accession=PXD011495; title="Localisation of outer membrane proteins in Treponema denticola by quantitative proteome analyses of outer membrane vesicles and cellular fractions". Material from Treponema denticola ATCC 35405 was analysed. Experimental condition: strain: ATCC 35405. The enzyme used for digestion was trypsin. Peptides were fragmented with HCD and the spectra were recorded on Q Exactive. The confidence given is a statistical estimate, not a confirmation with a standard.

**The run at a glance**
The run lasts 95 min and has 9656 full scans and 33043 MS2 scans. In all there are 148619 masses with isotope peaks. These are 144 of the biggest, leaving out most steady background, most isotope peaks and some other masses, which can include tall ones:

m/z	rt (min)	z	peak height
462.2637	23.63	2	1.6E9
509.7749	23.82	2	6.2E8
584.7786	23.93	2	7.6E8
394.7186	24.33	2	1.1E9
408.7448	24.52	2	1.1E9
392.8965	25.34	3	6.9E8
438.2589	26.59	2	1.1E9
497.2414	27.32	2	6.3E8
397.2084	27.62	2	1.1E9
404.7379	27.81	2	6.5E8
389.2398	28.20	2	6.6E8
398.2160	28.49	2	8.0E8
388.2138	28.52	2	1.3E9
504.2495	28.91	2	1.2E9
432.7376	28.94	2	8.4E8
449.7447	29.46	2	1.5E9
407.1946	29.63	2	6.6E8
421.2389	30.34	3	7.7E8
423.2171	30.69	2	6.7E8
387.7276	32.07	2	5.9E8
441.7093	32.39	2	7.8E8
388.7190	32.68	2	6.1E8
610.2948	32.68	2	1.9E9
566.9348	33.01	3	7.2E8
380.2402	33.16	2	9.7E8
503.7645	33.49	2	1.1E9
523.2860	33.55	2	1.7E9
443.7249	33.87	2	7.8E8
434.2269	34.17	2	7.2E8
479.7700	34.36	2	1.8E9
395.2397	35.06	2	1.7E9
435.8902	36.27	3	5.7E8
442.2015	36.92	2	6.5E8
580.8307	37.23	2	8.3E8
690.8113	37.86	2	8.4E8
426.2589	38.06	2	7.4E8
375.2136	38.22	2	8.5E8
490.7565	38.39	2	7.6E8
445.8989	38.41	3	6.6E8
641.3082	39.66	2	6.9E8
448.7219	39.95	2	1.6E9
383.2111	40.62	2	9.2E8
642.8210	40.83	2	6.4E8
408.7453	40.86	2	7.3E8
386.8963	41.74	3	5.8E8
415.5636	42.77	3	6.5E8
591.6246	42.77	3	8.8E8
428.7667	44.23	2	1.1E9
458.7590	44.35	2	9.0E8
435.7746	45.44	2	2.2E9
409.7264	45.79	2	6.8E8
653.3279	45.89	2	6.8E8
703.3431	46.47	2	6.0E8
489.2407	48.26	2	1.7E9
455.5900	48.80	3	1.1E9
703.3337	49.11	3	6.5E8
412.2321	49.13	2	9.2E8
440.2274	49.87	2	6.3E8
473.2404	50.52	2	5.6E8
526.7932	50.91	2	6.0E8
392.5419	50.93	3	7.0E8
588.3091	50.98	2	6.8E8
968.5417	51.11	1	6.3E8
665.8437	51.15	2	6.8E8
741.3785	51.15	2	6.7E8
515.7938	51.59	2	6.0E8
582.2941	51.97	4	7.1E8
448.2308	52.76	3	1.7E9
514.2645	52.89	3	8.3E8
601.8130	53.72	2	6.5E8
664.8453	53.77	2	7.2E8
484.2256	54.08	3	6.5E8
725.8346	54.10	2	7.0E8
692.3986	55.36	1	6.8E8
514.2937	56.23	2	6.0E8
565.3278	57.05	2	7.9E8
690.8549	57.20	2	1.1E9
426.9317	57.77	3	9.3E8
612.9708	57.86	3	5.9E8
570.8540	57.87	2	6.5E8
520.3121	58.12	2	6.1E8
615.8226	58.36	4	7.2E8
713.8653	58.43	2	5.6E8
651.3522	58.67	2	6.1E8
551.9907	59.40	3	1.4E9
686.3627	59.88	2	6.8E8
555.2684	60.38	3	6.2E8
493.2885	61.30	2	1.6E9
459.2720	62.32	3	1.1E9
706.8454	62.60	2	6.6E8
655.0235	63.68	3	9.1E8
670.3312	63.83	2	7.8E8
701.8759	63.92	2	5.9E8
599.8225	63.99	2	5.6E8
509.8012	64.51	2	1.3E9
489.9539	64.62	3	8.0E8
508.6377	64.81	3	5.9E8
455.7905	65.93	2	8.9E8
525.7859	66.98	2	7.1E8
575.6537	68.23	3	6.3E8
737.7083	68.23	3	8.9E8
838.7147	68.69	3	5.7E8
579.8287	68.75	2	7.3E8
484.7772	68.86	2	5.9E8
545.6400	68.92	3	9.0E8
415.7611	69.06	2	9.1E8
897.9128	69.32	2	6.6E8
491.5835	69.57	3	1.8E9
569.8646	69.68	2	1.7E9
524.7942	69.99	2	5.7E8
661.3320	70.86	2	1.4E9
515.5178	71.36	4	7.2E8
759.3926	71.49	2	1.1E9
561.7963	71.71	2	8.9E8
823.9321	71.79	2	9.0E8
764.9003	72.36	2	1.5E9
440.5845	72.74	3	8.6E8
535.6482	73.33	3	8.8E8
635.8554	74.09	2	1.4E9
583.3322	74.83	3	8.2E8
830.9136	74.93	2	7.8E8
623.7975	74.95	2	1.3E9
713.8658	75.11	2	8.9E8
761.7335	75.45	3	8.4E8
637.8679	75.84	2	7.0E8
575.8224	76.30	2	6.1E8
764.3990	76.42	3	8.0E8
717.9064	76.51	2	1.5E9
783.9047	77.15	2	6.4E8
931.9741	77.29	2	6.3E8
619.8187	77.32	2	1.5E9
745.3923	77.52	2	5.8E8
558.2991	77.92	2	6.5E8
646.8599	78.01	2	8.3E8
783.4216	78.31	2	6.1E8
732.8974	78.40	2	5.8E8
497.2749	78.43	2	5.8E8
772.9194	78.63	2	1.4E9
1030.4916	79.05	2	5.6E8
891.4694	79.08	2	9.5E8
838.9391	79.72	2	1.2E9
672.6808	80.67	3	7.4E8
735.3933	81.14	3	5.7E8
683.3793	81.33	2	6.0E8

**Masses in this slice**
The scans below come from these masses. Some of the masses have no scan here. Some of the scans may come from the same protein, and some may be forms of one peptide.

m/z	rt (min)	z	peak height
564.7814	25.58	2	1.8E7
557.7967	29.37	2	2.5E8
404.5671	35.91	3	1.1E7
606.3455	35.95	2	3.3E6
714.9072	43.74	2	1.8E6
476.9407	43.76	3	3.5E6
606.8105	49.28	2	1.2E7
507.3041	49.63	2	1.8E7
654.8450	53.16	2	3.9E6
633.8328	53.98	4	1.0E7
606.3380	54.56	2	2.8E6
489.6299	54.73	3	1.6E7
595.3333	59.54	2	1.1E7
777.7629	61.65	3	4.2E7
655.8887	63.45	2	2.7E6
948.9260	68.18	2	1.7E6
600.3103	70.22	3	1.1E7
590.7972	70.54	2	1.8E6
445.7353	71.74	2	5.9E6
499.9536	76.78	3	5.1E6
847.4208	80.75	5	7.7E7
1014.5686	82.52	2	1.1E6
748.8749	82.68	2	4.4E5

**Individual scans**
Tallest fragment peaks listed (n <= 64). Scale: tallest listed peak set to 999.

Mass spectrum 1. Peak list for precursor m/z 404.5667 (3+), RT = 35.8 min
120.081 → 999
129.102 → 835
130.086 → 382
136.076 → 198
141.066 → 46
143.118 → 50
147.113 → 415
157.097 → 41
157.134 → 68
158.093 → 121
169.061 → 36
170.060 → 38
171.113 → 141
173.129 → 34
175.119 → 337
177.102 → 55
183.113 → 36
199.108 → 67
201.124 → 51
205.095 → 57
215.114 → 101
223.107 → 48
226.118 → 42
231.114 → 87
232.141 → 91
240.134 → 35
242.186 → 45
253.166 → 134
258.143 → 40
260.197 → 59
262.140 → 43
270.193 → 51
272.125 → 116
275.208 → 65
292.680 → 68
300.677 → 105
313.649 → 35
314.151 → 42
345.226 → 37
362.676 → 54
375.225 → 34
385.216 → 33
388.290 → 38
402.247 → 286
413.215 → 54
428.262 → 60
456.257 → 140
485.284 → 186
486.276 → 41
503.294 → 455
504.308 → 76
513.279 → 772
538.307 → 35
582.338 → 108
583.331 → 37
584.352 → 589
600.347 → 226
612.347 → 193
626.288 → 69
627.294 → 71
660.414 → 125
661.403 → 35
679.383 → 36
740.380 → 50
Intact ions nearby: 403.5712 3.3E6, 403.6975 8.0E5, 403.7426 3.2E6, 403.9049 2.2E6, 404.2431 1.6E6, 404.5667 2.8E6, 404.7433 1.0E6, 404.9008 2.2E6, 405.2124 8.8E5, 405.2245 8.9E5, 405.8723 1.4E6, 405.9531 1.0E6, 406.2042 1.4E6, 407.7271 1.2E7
Assigned peaks: y1 = 175.119, y2 = 232.141, y3 = 345.226, y4 = 402.247, y5 = 503.294, y6 = 600.347, y6^2 = 300.677, b2 = 270.193, b4 = 456.257, b5 = 513.279, b6 = 612.347, y1-17 = 158.093, y2-17 = 215.114, y4-17 = 385.216, y5-18 = 485.284, y6-18 = 582.338, b2-17 = 253.166, a4 = 428.262, a6 = 584.352
Interpretation: IRGEGVPTGIGR
Certainty: firm, 99%
From: Chaperone protein DnaJ (dnaJ, Q73Q15)

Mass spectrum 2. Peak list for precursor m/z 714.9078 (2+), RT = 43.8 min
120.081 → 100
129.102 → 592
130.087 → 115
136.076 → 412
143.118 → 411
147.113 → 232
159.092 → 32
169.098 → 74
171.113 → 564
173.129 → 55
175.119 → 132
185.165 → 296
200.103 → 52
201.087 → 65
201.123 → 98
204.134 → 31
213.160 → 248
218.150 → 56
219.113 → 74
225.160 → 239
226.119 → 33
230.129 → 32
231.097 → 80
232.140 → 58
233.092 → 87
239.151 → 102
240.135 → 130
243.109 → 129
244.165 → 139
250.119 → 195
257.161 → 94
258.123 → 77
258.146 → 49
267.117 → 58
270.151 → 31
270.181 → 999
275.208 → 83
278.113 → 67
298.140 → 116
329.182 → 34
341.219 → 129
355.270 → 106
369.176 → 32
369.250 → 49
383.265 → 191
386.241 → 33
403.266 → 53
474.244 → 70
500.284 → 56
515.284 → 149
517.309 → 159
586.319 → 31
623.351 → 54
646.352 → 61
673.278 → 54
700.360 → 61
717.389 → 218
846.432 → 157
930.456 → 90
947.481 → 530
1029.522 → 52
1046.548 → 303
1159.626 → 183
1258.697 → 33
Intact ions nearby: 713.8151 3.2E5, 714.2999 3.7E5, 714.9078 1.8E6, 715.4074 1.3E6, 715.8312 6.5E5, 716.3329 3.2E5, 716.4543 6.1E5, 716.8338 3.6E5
Assigned peaks: y1 = 147.113, y2 = 275.208, y3 = 403.266, y4 = 517.309, y5 = 646.352, y6 = 717.389, y7 = 846.432, y8 = 947.481, y8^2 = 474.244, y9 = 1046.548, y10 = 1159.626, y11 = 1258.697, b2 = 171.113, b3 = 270.181, b4 = 383.265, y1-18 = 129.102, y1-17 = 130.087, y3-17 = 386.241, y4-17 = 500.284, y6-17 = 700.360, y8-17 = 930.456, y9-17 = 1029.522, a2 = 143.118, a4 = 355.270, int VT-28 = 173.129, int IV-28 = 185.165, int EA = 201.087, int VT = 201.123, int IV = 213.160, int TE = 231.097, int NQ = 243.109, int QK = 257.161
Interpretation: GIVLVTEAENQKK
Certainty: firm, 99%
From: RNA methyltransferase, TrmH family, group 3 (TDE_1443, Q73MR5)

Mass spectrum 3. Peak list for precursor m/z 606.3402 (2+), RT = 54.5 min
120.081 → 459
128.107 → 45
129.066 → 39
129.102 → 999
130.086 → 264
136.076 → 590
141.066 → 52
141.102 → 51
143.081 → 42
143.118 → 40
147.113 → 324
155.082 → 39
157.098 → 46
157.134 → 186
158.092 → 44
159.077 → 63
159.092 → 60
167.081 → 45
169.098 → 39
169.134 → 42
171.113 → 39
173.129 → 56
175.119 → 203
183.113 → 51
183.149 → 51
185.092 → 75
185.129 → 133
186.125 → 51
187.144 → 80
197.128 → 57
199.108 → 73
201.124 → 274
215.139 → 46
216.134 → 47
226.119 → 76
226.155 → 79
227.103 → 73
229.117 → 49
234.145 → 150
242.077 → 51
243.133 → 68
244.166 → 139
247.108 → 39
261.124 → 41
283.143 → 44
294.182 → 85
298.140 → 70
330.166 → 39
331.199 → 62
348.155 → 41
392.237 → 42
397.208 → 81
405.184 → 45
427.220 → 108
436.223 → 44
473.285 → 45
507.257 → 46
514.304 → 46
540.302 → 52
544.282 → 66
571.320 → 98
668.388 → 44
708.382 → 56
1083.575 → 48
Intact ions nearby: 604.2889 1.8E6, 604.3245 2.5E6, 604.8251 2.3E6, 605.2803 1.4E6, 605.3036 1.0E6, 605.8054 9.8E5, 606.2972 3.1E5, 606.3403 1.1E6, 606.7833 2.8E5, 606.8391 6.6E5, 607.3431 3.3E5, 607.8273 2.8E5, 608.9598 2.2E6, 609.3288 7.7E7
Assigned peaks: y1 = 147.113, y2 = 234.145, y3 = 397.208, y4 = 544.282, y9 = 1083.575, b2 = 226.155, y1-18 = 129.102, y1-17 = 130.086, y2-18 = 216.134, int SLE = 330.166, int PSLE = 427.220, int PSLEI = 540.302, F immonium = 120.081, Y immonium = 136.076
Interpretation: KPSLEIFYSK
Certainty: firm, 99%
From: RNA methyltransferase, TrmH family, group 3 (TDE_1443, Q73MR5)

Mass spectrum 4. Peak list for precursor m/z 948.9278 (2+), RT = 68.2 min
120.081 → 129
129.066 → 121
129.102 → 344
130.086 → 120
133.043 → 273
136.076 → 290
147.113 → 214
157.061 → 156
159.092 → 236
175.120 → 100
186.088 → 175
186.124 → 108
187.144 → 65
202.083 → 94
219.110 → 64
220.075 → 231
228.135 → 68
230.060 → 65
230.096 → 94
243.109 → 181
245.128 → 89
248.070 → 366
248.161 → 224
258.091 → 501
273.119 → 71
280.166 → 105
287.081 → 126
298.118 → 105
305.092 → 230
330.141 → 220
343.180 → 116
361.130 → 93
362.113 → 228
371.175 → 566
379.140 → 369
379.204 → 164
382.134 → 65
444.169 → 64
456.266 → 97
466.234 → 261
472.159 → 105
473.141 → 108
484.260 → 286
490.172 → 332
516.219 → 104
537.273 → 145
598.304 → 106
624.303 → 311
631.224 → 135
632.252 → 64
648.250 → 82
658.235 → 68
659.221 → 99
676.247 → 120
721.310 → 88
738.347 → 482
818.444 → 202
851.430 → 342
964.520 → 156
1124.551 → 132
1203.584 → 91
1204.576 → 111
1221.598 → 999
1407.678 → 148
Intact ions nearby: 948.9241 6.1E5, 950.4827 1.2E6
Assigned peaks: y1 = 147.113, y2 = 248.161, y3 = 379.204, y4 = 466.234, y5 = 537.273, y6 = 624.303, y7 = 738.347, y8 = 851.430, y9 = 964.520, y10 = 1124.551, y11 = 1221.598, y12 = 1407.678, b2 = 248.070, b3 = 305.092, b4 = 362.113, b5 = 490.172, b6 = 676.247, y1-18 = 129.102, y1-17 = 130.086, y11-18 = 1203.584, y11-17 = 1204.576, b2-18 = 230.060, b3-18 = 287.081, b5-18 = 472.159, b5-17 = 473.141, b6-18 = 658.235, b6-17 = 659.221, a1 = 133.043, a2 = 220.075, int GQ = 186.088, int NS = 202.083, int IN = 228.135, int PC[+57.0215]-28 = 230.096, int GGQ = 243.109, int PC[+57.0215] = 258.091, int NSA = 273.119, int SGGQ = 330.141, int PC[+57.0215]I = 371.175, int WPC[+57.0215] = 444.169, int PC[+57.0215]II = 484.260, int PC[+57.0215]IIN = 598.304, W immonium = 159.092
Interpretation: C[+57.0215]SGGQWPC[+57.0215]IINSASMTK
Certainty: firm, 99%
From: Cyclic di-GMP binding protein TDE_0214 (TDE_0214, Q73R77)

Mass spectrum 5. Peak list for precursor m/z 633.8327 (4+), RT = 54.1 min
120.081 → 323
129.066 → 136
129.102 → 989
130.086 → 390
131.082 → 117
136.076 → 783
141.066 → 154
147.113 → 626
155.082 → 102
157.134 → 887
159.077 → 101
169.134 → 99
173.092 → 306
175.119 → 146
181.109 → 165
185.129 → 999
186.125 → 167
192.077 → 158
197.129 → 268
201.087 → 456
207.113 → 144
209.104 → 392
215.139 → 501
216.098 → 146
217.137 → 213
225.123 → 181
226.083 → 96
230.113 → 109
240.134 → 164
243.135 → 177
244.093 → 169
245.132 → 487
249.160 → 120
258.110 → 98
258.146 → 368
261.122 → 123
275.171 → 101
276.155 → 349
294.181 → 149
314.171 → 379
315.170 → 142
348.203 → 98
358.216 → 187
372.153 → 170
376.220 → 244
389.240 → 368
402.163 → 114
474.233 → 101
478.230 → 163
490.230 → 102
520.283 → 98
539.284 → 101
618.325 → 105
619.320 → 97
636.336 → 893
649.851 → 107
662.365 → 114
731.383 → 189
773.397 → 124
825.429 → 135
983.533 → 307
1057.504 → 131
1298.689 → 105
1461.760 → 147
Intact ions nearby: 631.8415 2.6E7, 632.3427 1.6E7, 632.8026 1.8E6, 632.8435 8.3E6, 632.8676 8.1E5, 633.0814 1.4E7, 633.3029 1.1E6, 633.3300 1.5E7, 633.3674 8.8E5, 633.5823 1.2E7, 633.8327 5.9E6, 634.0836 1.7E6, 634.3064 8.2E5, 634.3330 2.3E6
Assigned peaks: no assignments
Interpretation: no peptide assigned
Seems to contain ions of: IAELGTNEQIYGKEPLHPYTQK [z=4] - y1 = 147.113, b2 = 185.129, y2 = 275.171, b3 = 314.171, y3 = 376.220, y4 = 539.284, y5 = 636.336, y6 = 773.397, y8 = 983.533

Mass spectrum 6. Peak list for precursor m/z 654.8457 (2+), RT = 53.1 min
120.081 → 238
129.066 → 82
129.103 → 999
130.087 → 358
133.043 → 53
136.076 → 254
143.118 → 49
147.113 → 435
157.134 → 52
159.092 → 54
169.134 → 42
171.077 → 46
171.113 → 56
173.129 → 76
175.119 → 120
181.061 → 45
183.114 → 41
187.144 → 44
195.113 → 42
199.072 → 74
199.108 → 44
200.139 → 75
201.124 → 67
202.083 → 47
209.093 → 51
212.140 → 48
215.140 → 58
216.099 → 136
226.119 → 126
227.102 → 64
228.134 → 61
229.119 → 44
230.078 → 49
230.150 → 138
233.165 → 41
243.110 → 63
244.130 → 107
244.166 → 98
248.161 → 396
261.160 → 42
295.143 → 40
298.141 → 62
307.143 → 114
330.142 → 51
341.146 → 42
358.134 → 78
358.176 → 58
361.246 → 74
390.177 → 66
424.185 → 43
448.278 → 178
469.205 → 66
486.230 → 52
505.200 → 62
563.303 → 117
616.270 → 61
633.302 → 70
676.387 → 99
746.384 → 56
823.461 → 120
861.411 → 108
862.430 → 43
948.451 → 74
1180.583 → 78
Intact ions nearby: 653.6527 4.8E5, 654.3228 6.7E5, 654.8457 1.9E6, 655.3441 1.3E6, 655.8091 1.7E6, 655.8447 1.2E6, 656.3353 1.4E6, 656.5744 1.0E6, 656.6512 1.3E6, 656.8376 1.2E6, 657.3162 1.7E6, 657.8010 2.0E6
Assigned peaks: y1 = 147.113, y2 = 248.161, y3 = 361.246, y4 = 448.278, y5 = 563.303, y6 = 676.387, y7 = 823.461, y10 = 1180.583, b2 = 244.130, b3 = 358.176, b4 = 486.230, b5 = 633.302, b6 = 746.384, b7 = 861.411, b8 = 948.451, y1-18 = 129.103, y1-17 = 130.087, y2-18 = 230.150, b2-18 = 226.119, b2-17 = 227.102, b3-17 = 341.146, b4-17 = 469.205, b5-17 = 616.270, int SL-28 = 173.129, int SL-18 = 183.114, int LT-28 = 187.144, int SL = 201.124, int DN-28 = 202.083, int LT = 215.140, int LD = 229.119, int DN = 230.078, int FL-28 = 233.165, int NQ = 243.110, int FL = 261.160, int DNQ = 358.134, int NQF = 390.177, F immonium = 120.081
Interpretation: KDNQFLDSLTK
Certainty: firm, 99%
From: RNA methyltransferase, TrmH family, group 3 (TDE_1443, Q73MR5)

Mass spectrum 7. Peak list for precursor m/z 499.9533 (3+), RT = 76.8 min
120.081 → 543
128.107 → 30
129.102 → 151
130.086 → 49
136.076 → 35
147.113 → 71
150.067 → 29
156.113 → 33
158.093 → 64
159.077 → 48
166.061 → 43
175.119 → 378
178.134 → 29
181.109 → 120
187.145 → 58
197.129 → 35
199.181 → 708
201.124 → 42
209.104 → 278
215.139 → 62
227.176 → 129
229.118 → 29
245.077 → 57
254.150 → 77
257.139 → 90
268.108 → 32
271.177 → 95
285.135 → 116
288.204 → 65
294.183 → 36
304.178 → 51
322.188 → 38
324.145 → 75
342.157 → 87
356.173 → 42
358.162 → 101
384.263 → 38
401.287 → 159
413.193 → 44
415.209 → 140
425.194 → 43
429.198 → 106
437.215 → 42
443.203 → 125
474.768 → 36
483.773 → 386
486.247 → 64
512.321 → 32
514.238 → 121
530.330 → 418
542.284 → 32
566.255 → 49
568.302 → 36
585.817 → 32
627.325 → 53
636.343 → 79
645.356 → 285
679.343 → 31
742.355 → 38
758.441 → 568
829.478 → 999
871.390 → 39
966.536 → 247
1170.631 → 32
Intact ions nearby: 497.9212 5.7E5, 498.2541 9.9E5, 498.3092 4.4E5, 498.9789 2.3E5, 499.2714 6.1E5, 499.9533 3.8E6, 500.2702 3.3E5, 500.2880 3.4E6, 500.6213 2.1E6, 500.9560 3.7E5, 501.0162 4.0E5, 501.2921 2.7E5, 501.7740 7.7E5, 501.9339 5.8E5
Assigned peaks: y1 = 175.119, y2 = 288.204, y3 = 401.287, y4 = 530.330, y5 = 645.356, y6 = 758.441, y7 = 829.478, y8 = 966.536, y8^2 = 483.773, y10 = 1170.631, y10^2 = 585.817, y11^2 = 636.343, b2 = 227.176, y1-17 = 158.093, y2-17 = 271.177, y3-17 = 384.263, y4-18 = 512.321, y8-18^2 = 474.768, a2 = 199.181, int TG = 159.077, int HA-28 = 181.109, int IT-28 = 187.145, int IT-18 = 197.129, int ID-28 = 201.124, int HA = 209.104, int IT = 215.139, int ID = 229.118, int DE = 245.077, int FH-28 = 257.139, int FH = 285.135, int HAI = 322.188, int GFH = 342.157, int FHA = 356.173, int IDE = 358.162, int GFHA = 413.193, int AIDE = 429.198, int HAID = 437.215, int TGFH = 443.203, F immonium = 120.081
Interpretation: IITGFHAIDEILR
Certainty: firm, 99%
From: RNA methyltransferase, TrmH family, group 3 (TDE_1443, Q73MR5)

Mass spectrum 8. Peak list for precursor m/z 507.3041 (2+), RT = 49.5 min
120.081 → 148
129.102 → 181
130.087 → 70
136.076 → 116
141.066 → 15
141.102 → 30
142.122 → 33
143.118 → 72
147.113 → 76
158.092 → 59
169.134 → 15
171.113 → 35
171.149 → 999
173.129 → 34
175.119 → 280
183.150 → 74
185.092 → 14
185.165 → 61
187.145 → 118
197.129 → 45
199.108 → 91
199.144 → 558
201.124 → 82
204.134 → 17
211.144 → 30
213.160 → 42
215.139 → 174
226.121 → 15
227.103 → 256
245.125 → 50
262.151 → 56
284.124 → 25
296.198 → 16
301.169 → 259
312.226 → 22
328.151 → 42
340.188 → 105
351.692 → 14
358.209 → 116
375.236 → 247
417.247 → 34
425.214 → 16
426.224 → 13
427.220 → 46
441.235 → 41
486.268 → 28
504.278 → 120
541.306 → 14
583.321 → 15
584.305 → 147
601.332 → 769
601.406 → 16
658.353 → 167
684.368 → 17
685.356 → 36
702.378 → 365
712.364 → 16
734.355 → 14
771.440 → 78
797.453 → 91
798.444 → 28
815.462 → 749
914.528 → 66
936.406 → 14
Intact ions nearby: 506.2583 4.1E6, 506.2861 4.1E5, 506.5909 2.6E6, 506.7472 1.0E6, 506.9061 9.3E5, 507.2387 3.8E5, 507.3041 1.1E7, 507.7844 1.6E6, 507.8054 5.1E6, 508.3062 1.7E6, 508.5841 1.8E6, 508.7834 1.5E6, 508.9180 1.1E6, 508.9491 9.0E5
Assigned peaks: y1 = 175.119, y2 = 262.151, y3 = 375.236, y4 = 504.278, y5 = 601.332, y5^2 = 301.169, y6 = 702.378, y6^2 = 351.692, y7 = 815.462, y8 = 914.528, b2 = 199.144, b3 = 312.226, y1-17 = 158.092, y2-17 = 245.125, y3-17 = 358.209, y4-18 = 486.268, y5-18 = 583.321, y5-17 = 584.305, y6-18 = 684.368, y6-17 = 685.356, y7-18 = 797.453, a2 = 171.149, int TP-28 = 171.113, int IS-28 = 173.129, int VI-28 = 185.165, int IT-28 = 187.145, int IT-18 = 197.129, int TP = 199.108, int IS = 201.124, int VI = 213.160, int IT = 215.139, int PE = 227.103, int TPE = 328.151, int PEI = 340.188, int PEIS = 427.220, int ITPE = 441.235
Interpretation: VVITPEISR
Certainty: firm, 99%
From: Cyclic di-GMP binding protein TDE_0214 (TDE_0214, Q73R77)

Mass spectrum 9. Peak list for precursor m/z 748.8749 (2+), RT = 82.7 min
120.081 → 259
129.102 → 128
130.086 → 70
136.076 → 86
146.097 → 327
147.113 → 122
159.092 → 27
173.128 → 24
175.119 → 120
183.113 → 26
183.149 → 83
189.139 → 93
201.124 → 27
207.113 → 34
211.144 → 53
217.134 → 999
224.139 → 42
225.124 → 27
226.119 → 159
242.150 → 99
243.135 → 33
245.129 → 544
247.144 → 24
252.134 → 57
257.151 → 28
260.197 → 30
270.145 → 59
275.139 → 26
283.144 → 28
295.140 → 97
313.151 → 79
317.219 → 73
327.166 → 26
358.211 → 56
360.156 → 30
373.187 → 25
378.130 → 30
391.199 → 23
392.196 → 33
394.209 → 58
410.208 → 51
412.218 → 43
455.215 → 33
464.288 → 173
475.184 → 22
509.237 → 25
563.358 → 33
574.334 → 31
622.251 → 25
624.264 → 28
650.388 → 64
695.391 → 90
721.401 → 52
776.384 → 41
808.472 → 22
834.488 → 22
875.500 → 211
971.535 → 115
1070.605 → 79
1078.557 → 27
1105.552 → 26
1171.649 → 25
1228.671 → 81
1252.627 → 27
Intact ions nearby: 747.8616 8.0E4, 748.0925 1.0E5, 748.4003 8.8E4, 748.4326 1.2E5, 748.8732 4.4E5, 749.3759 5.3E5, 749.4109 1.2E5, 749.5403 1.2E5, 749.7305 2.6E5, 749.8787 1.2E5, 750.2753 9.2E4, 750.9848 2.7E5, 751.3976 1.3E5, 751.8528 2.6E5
Assigned peaks: y1 = 147.113, y2 = 260.197, y3 = 317.219, y4 = 464.288, y5 = 563.358, y6 = 650.388, y8 = 875.500, y10 = 1105.552, y11 = 1252.627, b2 = 245.129, b3 = 392.196, b5 = 622.251, y1-18 = 129.102, y1-17 = 130.086, a1 = 146.097, a2 = 217.134, int PQ = 226.119, int VF = 247.144, int PQS-18 = 295.140, int PQS = 313.151, int FDD = 378.130, int SVFG = 391.199, int PQSV = 412.218, int FDDP = 475.184, F immonium = 120.081
Interpretation: [+26.0157]-FAFDDPQSVFGIK
Certainty: good, 85%
Alternatives: something else (speculative, 15%)
From: Cyclic di-GMP binding protein TDE_0214 (TDE_0214, Q73R77)

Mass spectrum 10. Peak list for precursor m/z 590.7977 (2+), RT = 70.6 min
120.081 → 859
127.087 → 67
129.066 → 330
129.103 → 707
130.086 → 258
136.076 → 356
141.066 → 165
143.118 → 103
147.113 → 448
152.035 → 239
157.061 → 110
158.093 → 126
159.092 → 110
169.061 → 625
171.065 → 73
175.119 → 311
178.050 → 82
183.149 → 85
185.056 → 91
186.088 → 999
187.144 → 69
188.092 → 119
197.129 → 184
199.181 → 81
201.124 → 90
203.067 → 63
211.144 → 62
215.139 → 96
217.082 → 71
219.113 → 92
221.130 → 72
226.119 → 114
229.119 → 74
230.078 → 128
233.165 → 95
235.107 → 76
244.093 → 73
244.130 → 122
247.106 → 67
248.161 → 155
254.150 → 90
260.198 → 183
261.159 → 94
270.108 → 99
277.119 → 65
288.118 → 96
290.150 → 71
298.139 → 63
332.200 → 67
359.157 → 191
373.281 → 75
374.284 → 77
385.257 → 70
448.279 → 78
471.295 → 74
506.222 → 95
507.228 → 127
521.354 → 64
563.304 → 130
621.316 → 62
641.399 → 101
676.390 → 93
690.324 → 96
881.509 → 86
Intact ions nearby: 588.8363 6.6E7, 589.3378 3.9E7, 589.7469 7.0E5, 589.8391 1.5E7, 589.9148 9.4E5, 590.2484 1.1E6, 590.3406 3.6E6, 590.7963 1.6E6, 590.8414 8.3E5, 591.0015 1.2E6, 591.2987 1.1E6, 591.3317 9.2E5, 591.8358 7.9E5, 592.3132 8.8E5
Against scan 6, this peptide measures about 128.10 Da lighter. Shared peaks include that scan's y1, y2, y4, y5 and y6. Shifted by that mass: scan 6's b3 to 230.078 (b2 here).
Assigned peaks: y1 = 147.113, y2 = 248.161, y4 = 448.279, y5 = 563.304, y6 = 676.390, b2 = 230.078, y1-18 = 129.103, y1-17 = 130.086, F immonium = 120.081
Interpretation: DNQFLDSLTK
Certainty: firm, 99%
From: RNA methyltransferase, TrmH family, group 3 (TDE_1443, Q73MR5)

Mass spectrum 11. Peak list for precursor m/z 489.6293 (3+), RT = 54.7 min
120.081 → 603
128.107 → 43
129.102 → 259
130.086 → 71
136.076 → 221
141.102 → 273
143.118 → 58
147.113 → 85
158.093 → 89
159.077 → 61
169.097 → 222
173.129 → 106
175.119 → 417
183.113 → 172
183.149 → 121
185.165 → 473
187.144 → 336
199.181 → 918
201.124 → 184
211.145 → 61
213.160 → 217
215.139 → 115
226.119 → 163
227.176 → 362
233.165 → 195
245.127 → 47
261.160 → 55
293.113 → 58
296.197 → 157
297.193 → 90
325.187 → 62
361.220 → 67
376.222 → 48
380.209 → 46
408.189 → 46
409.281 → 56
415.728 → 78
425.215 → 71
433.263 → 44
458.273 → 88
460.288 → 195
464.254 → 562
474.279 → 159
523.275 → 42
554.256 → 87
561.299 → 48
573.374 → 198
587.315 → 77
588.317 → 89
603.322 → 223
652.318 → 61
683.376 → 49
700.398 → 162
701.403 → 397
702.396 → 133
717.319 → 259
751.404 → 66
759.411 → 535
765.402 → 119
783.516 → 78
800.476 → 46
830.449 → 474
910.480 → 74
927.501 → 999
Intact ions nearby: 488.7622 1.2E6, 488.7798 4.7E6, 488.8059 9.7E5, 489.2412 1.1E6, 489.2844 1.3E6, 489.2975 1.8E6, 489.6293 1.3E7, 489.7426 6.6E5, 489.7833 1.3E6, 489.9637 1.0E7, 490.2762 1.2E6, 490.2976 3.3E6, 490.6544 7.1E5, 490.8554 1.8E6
Assigned peaks: y1 = 175.119, y4 = 474.279, y5 = 603.322, y6 = 702.396, y7 = 759.411, y7^2 = 380.209, y8 = 830.449, y8^2 = 415.728, y9 = 927.501, y9^2 = 464.254, b2 = 227.176, y1-17 = 158.093, y9-17 = 910.480, b4-18 = 409.281, a2 = 199.181, int PA-28 = 141.102, int PA = 169.097, int VT-28 = 173.129, int VT-18 = 183.113, int IP-28 = 183.149, int IV-28 = 185.165, int TI-28 = 187.144, int VT = 201.124, int IP = 211.145, int IV = 213.160, int TI = 215.139, int PAG = 226.119, int PAGV = 325.187
Interpretation: IIVTIPAGVENGKR
Certainty: firm, 99%
From: Chaperone protein DnaJ (dnaJ, Q73Q15)

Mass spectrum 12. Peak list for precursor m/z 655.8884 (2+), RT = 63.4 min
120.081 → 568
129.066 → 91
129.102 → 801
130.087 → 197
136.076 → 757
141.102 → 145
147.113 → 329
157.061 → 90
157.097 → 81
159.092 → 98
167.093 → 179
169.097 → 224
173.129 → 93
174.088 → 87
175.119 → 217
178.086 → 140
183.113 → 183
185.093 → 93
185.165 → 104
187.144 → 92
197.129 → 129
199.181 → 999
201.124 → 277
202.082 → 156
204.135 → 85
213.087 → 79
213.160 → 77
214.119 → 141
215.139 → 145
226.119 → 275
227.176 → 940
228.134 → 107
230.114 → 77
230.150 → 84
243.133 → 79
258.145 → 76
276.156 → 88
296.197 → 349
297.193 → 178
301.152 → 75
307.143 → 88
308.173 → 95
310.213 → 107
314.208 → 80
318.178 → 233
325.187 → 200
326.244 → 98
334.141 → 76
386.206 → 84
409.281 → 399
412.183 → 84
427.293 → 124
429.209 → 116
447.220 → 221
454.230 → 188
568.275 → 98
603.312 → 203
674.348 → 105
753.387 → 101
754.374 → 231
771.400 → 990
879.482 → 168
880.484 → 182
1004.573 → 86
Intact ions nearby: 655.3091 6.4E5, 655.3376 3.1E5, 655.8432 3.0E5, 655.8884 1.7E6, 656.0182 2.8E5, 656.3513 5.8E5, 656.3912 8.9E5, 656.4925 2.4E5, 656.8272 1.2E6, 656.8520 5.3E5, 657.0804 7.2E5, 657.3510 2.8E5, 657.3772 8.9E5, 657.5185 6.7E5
Relative to scan 11, this peptide measures about 156.10 Da lighter. Recurring here: that scan's b2. Moved by the same mass: that scan's y4 to 318.178 (y3 here), y5 to 447.220 (y4 here), y7 to 603.312 (y6 here), y8 to 674.348 (y7 here), y9 to 771.400 (y8 here).
Assigned peaks: y1 = 147.113, y2 = 204.135, y3 = 318.178, y4 = 447.220, y6 = 603.312, y7 = 674.348, y8 = 771.400, y8^2 = 386.206, b2 = 227.176, b3 = 326.244, b4 = 427.293, y1-18 = 129.102, y1-17 = 130.087, y3-17 = 301.152, y4-18 = 429.209, y8-18 = 753.387, y8-17 = 754.374, b4-18 = 409.281, a2 = 199.181, int AG = 129.066, int PA-28 = 141.102, int GV = 157.097, int PA = 169.097, int VT-28 = 173.129, int VT-18 = 183.113, int IV-28 = 185.165, int TI-28 = 187.144, int TI-18 = 197.129, int VT = 201.124, int IV = 213.160, int TI = 215.139, int PAG = 226.119, int AGV = 228.134, int IVT-18 = 296.197, int IVT = 314.208, int PAGV = 325.187, int PAGVE = 454.230, int PAGVEN = 568.275
Interpretation: IIVTIPAGVENGK
Certainty: firm, 99%
From: Chaperone protein DnaJ (dnaJ, Q73Q15)

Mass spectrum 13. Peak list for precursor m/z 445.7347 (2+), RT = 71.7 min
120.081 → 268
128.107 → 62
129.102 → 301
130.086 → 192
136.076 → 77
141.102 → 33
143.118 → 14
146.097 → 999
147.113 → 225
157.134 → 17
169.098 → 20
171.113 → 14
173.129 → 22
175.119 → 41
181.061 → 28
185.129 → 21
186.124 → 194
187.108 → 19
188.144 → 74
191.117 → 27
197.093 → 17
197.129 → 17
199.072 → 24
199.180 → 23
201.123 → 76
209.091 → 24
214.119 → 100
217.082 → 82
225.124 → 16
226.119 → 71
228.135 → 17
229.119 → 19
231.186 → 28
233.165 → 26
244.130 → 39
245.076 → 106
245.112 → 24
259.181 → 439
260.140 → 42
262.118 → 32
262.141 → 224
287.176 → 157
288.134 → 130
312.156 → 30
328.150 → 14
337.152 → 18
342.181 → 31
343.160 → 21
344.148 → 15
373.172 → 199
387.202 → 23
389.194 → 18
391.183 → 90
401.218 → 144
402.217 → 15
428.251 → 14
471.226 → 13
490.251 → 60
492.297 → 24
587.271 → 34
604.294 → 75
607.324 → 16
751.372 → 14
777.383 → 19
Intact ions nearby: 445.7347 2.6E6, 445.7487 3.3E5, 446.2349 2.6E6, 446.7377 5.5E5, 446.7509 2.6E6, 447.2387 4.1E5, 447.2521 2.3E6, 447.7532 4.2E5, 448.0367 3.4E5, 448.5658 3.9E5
Assigned peaks: no assignments
Interpretation: no confident match

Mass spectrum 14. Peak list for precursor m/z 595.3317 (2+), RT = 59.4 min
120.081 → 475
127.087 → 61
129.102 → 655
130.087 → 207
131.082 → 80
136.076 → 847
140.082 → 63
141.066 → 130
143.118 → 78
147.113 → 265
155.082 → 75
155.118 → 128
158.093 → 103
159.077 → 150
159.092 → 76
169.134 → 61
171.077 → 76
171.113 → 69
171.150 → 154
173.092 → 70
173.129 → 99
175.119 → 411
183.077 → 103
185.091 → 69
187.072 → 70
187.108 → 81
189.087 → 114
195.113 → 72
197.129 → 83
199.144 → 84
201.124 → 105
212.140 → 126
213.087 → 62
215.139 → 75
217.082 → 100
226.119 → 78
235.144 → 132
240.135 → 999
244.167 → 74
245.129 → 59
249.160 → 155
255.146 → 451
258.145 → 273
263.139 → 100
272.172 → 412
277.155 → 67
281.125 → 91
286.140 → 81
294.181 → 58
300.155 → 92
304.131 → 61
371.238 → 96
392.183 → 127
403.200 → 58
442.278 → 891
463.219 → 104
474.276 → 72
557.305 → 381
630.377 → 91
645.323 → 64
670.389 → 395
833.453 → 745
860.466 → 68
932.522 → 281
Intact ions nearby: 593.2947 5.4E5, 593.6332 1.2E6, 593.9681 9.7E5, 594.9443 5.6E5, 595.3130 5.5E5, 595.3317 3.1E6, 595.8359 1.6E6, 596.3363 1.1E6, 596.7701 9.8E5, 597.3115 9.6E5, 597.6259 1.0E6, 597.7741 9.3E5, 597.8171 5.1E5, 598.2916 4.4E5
Assigned peaks: y1 = 175.119, y2 = 272.172, y3 = 371.238, y4 = 442.278, y5 = 557.305, y6 = 670.389, y7 = 833.453, y8 = 932.522, b2 = 159.077, b3 = 258.145, y1-17 = 158.093, y2-17 = 255.146, b2-18 = 141.066, b3-18 = 240.135, a2 = 131.082, int AV-28 = 143.118, int VP-28 = 169.134, int AV = 171.113, int VV-28 = 171.150, int TV-28 = 173.129, int DA = 187.072, int VP = 197.129, int VV = 199.144, int TV = 201.124, int VY-28 = 235.144, int YI-28 = 249.160, int VY = 263.139, int YI = 277.155, int DAV = 286.140, int IDA = 300.155, int YID = 392.183, int YIDA = 463.219, Y immonium = 136.076
Interpretation: GTVVYIDAVPR
Certainty: firm, 99%
From: Cyclic di-GMP binding protein TDE_0214 (TDE_0214, Q73R77)

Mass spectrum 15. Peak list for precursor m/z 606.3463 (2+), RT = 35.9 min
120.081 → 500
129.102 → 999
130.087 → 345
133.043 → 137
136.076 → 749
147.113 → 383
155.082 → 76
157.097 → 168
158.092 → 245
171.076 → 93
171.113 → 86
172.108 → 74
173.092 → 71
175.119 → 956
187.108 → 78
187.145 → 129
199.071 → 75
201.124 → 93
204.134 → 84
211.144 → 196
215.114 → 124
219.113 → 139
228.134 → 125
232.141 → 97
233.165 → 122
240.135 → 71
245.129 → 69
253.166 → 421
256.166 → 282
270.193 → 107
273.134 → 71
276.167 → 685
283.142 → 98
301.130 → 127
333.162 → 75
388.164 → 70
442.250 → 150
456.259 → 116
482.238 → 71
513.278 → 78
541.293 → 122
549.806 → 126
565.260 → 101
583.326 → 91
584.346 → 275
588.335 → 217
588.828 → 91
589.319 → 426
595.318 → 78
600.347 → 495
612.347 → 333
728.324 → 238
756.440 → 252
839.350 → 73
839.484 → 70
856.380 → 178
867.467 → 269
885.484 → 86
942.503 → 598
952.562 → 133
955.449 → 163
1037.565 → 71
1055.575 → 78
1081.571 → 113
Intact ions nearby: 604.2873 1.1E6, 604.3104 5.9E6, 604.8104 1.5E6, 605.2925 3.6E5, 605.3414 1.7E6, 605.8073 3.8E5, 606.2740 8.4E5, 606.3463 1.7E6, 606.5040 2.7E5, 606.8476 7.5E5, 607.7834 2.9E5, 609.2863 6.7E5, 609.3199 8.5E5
Same neutral mass as scan 1, in a different charge state and at about the same time. Recurring here: that scan's b2, b4, b5, b6, y1, y2 and y6.
Assigned peaks: y1 = 175.119, y2 = 232.141, y6 = 600.347, y8 = 756.440, y9 = 885.484, y10 = 942.503, y11^2 = 549.806, b2 = 270.193, b4 = 456.259, b5 = 513.278, b6 = 612.347, b9 = 867.467, b11 = 1037.565, y1-17 = 158.092, y2-17 = 215.114, y6-17 = 583.326, y11-17 = 1081.571, y11-17^2 = 541.293, b2-17 = 253.166, b6-17 = 595.318, int GIG = 228.134
Interpretation: IRGEGVPTGIGR
Certainty: firm, 99%
From: Chaperone protein DnaJ (dnaJ, Q73Q15)

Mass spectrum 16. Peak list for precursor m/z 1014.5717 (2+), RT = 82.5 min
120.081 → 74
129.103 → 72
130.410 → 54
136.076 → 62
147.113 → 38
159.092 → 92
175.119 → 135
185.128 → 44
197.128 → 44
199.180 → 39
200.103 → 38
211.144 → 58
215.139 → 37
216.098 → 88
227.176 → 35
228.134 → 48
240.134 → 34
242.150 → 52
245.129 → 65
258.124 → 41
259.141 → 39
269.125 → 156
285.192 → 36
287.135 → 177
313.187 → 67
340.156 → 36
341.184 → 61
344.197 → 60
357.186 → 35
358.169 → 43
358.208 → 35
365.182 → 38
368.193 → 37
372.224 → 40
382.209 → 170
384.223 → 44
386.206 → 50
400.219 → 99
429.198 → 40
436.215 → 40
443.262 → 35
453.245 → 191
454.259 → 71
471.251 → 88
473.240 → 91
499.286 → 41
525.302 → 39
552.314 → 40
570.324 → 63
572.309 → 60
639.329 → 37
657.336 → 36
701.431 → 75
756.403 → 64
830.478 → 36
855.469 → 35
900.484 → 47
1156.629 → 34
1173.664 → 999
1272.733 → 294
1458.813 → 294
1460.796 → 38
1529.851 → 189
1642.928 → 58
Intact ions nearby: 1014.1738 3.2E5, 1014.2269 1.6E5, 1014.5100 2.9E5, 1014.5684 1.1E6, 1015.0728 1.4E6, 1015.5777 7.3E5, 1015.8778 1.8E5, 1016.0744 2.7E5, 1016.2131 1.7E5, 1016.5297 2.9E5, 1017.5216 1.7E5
Assigned peaks: y1 = 175.119, y6 = 701.431, y7 = 830.478, y10 = 1173.664, y11 = 1272.733, y12 = 1458.813, y13 = 1529.851, y14 = 1642.928, b5 = 386.206, b6 = 499.286, b7 = 570.324, b8 = 756.403, b9 = 855.469, y10-17 = 1156.629, b3-18 = 240.134, b5-18 = 368.193, b7-18 = 552.314, a5 = 358.208, int AL = 185.128, int VP = 197.128, int AGA = 200.103, int TN = 216.098, int NL = 228.134, int GAL = 242.150, int PF = 245.129, int AW = 258.124, int SAGA = 287.135, int AGAL = 313.187, int VPF = 344.197, int PFVE = 473.240, int PFVEV = 572.309, F immonium = 120.081, W immonium = 159.092
Interpretation: VSAGALAWVPFVEVTNLVR
Certainty: good, 90%
From: RNA methyltransferase, TrmH family, group 3 (TDE_1443, Q73MR5)

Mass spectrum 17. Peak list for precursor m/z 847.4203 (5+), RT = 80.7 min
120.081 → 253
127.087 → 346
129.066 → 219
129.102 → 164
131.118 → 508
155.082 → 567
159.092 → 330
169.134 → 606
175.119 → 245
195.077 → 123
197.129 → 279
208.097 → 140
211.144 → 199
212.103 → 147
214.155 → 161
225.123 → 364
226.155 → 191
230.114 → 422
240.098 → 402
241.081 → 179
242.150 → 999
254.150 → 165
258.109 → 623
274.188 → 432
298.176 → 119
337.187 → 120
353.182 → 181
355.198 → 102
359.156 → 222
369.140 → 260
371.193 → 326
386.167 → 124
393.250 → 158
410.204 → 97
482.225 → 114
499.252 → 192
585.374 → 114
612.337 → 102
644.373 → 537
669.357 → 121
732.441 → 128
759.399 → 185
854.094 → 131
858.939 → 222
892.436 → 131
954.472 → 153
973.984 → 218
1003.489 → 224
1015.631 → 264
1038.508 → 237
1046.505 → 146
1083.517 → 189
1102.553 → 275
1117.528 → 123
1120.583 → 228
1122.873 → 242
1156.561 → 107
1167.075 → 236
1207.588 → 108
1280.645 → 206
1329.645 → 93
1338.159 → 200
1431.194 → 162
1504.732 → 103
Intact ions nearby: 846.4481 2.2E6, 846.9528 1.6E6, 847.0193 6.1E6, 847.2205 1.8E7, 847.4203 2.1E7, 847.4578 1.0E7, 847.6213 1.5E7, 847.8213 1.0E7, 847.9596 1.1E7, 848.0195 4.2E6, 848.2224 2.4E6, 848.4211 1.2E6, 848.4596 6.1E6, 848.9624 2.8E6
Assigned peaks: no assignments
Interpretation: not identified

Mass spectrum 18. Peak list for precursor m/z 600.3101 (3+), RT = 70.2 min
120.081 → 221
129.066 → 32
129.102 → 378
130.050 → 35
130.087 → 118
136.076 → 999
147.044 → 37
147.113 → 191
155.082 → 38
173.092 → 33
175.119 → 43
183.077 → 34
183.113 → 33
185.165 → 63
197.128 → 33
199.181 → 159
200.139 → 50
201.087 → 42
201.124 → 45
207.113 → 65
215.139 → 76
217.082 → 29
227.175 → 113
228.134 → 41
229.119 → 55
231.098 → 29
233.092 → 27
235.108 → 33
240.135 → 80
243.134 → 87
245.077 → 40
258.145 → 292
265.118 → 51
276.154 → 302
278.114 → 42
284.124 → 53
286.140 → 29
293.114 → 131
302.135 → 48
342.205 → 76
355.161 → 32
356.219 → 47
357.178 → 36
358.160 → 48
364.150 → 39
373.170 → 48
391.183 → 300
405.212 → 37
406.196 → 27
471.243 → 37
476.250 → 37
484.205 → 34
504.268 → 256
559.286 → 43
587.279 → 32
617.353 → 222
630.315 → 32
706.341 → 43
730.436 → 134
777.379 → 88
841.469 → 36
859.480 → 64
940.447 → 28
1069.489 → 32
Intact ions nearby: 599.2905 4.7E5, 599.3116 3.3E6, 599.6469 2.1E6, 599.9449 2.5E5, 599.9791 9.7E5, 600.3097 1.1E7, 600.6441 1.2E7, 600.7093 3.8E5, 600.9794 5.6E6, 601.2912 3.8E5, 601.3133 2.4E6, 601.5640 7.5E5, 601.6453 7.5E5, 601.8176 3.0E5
Assigned peaks: y1 = 147.113, y2 = 276.154, y3 = 391.183, y4 = 504.268, y5 = 617.353, y6 = 730.436, y7 = 859.480, b3 = 405.212, b4 = 476.250, b6 = 706.341, b7 = 777.379, b8 = 940.447, b9 = 1069.489, y1-18 = 129.102, y1-17 = 130.087, y2-18 = 258.145, y3-18 = 373.170, y7-18 = 841.469, b5-18 = 559.286, int AT-18 = 155.082, int AT = 173.092, int EA-18 = 183.077, int IL-28 = 199.181, int EA = 201.087, int ID-28 = 201.124, int AY-28 = 207.113, int EI-28 = 215.139, int DE-28 = 217.082, int IL = 227.175, int ID = 229.119, int TE = 231.098, int AY = 235.108, int EI = 243.134, int DE = 245.077, int YE-28 = 265.118, int EAT-18 = 284.124, int YE = 293.114, int EAT = 302.135, int LID = 342.205, int EIL = 356.219, int IDE = 358.160, int EAY = 364.150, int YEI = 406.196, int LIDE = 471.243, F immonium = 120.081, Y immonium = 136.076
Interpretation: FKEATEAYEILIDEK
Certainty: firm, 99%
From: Chaperone protein DnaJ (dnaJ, Q73Q15)

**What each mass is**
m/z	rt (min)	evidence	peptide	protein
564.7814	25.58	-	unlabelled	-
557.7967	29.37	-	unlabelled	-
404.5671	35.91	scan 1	IRGEGVPTGIGR	dnaJ
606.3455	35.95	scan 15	IRGEGVPTGIGR	dnaJ
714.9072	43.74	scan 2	GIVLVTEAENQKK	RNA methyltransferase, TrmH family, group 3 (Q73MR5)
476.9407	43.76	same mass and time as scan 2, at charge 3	GIVLVTEAENQKK	RNA methyltransferase, TrmH family, group 3 (Q73MR5)
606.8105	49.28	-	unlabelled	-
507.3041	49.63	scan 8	VVITPEISR	TDE_0214
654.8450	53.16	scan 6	KDNQFLDSLTK	RNA methyltransferase, TrmH family, group 3 (Q73MR5)
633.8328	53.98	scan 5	unlabelled	-
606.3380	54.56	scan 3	KPSLEIFYSK	RNA methyltransferase, TrmH family, group 3 (Q73MR5)
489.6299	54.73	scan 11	IIVTIPAGVENGKR	dnaJ
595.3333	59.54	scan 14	GTVVYIDAVPR	TDE_0214
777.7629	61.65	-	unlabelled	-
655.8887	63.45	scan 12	IIVTIPAGVENGK	dnaJ
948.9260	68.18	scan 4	C[+57.0215]SGGQWPC[+57.0215]IINSASMTK	TDE_0214
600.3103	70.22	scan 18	FKEATEAYEILIDEK	dnaJ
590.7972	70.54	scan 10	DNQFLDSLTK	RNA methyltransferase, TrmH family, group 3 (Q73MR5)
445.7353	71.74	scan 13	unlabelled	-
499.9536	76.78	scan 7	IITGFHAIDEILR	RNA methyltransferase, TrmH family, group 3 (Q73MR5)
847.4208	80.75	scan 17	unlabelled	-
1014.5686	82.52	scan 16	VSAGALAWVPFVEVTNLVR	RNA methyltransferase, TrmH family, group 3 (Q73MR5)
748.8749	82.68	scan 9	[+26.0157]-FAFDDPQSVFGIK	TDE_0214

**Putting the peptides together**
- Scans 1, 11, 12, 15 and 18: 4 peptides of Chaperone protein DnaJ (dnaJ, Q73Q15). These scans cover residues 49-63, 228-241 and 322-333 of its 379 residues.
- Scans 2, 3, 6, 7, 10 and 16: 6 peptides of RNA methyltransferase, TrmH family, group 3 (TDE_1443, Q73MR5). These scans cover residues 4-16, 29-38, 60-70, 81-93 and 156-174 of its 258 residues.
- Scans 4, 8, 9 and 14: 4 peptides of Cyclic di-GMP binding protein TDE_0214 (TDE_0214, Q73R77). These scans cover residues 42-58, 153-161, 169-179 and 211-223 of its 314 residues.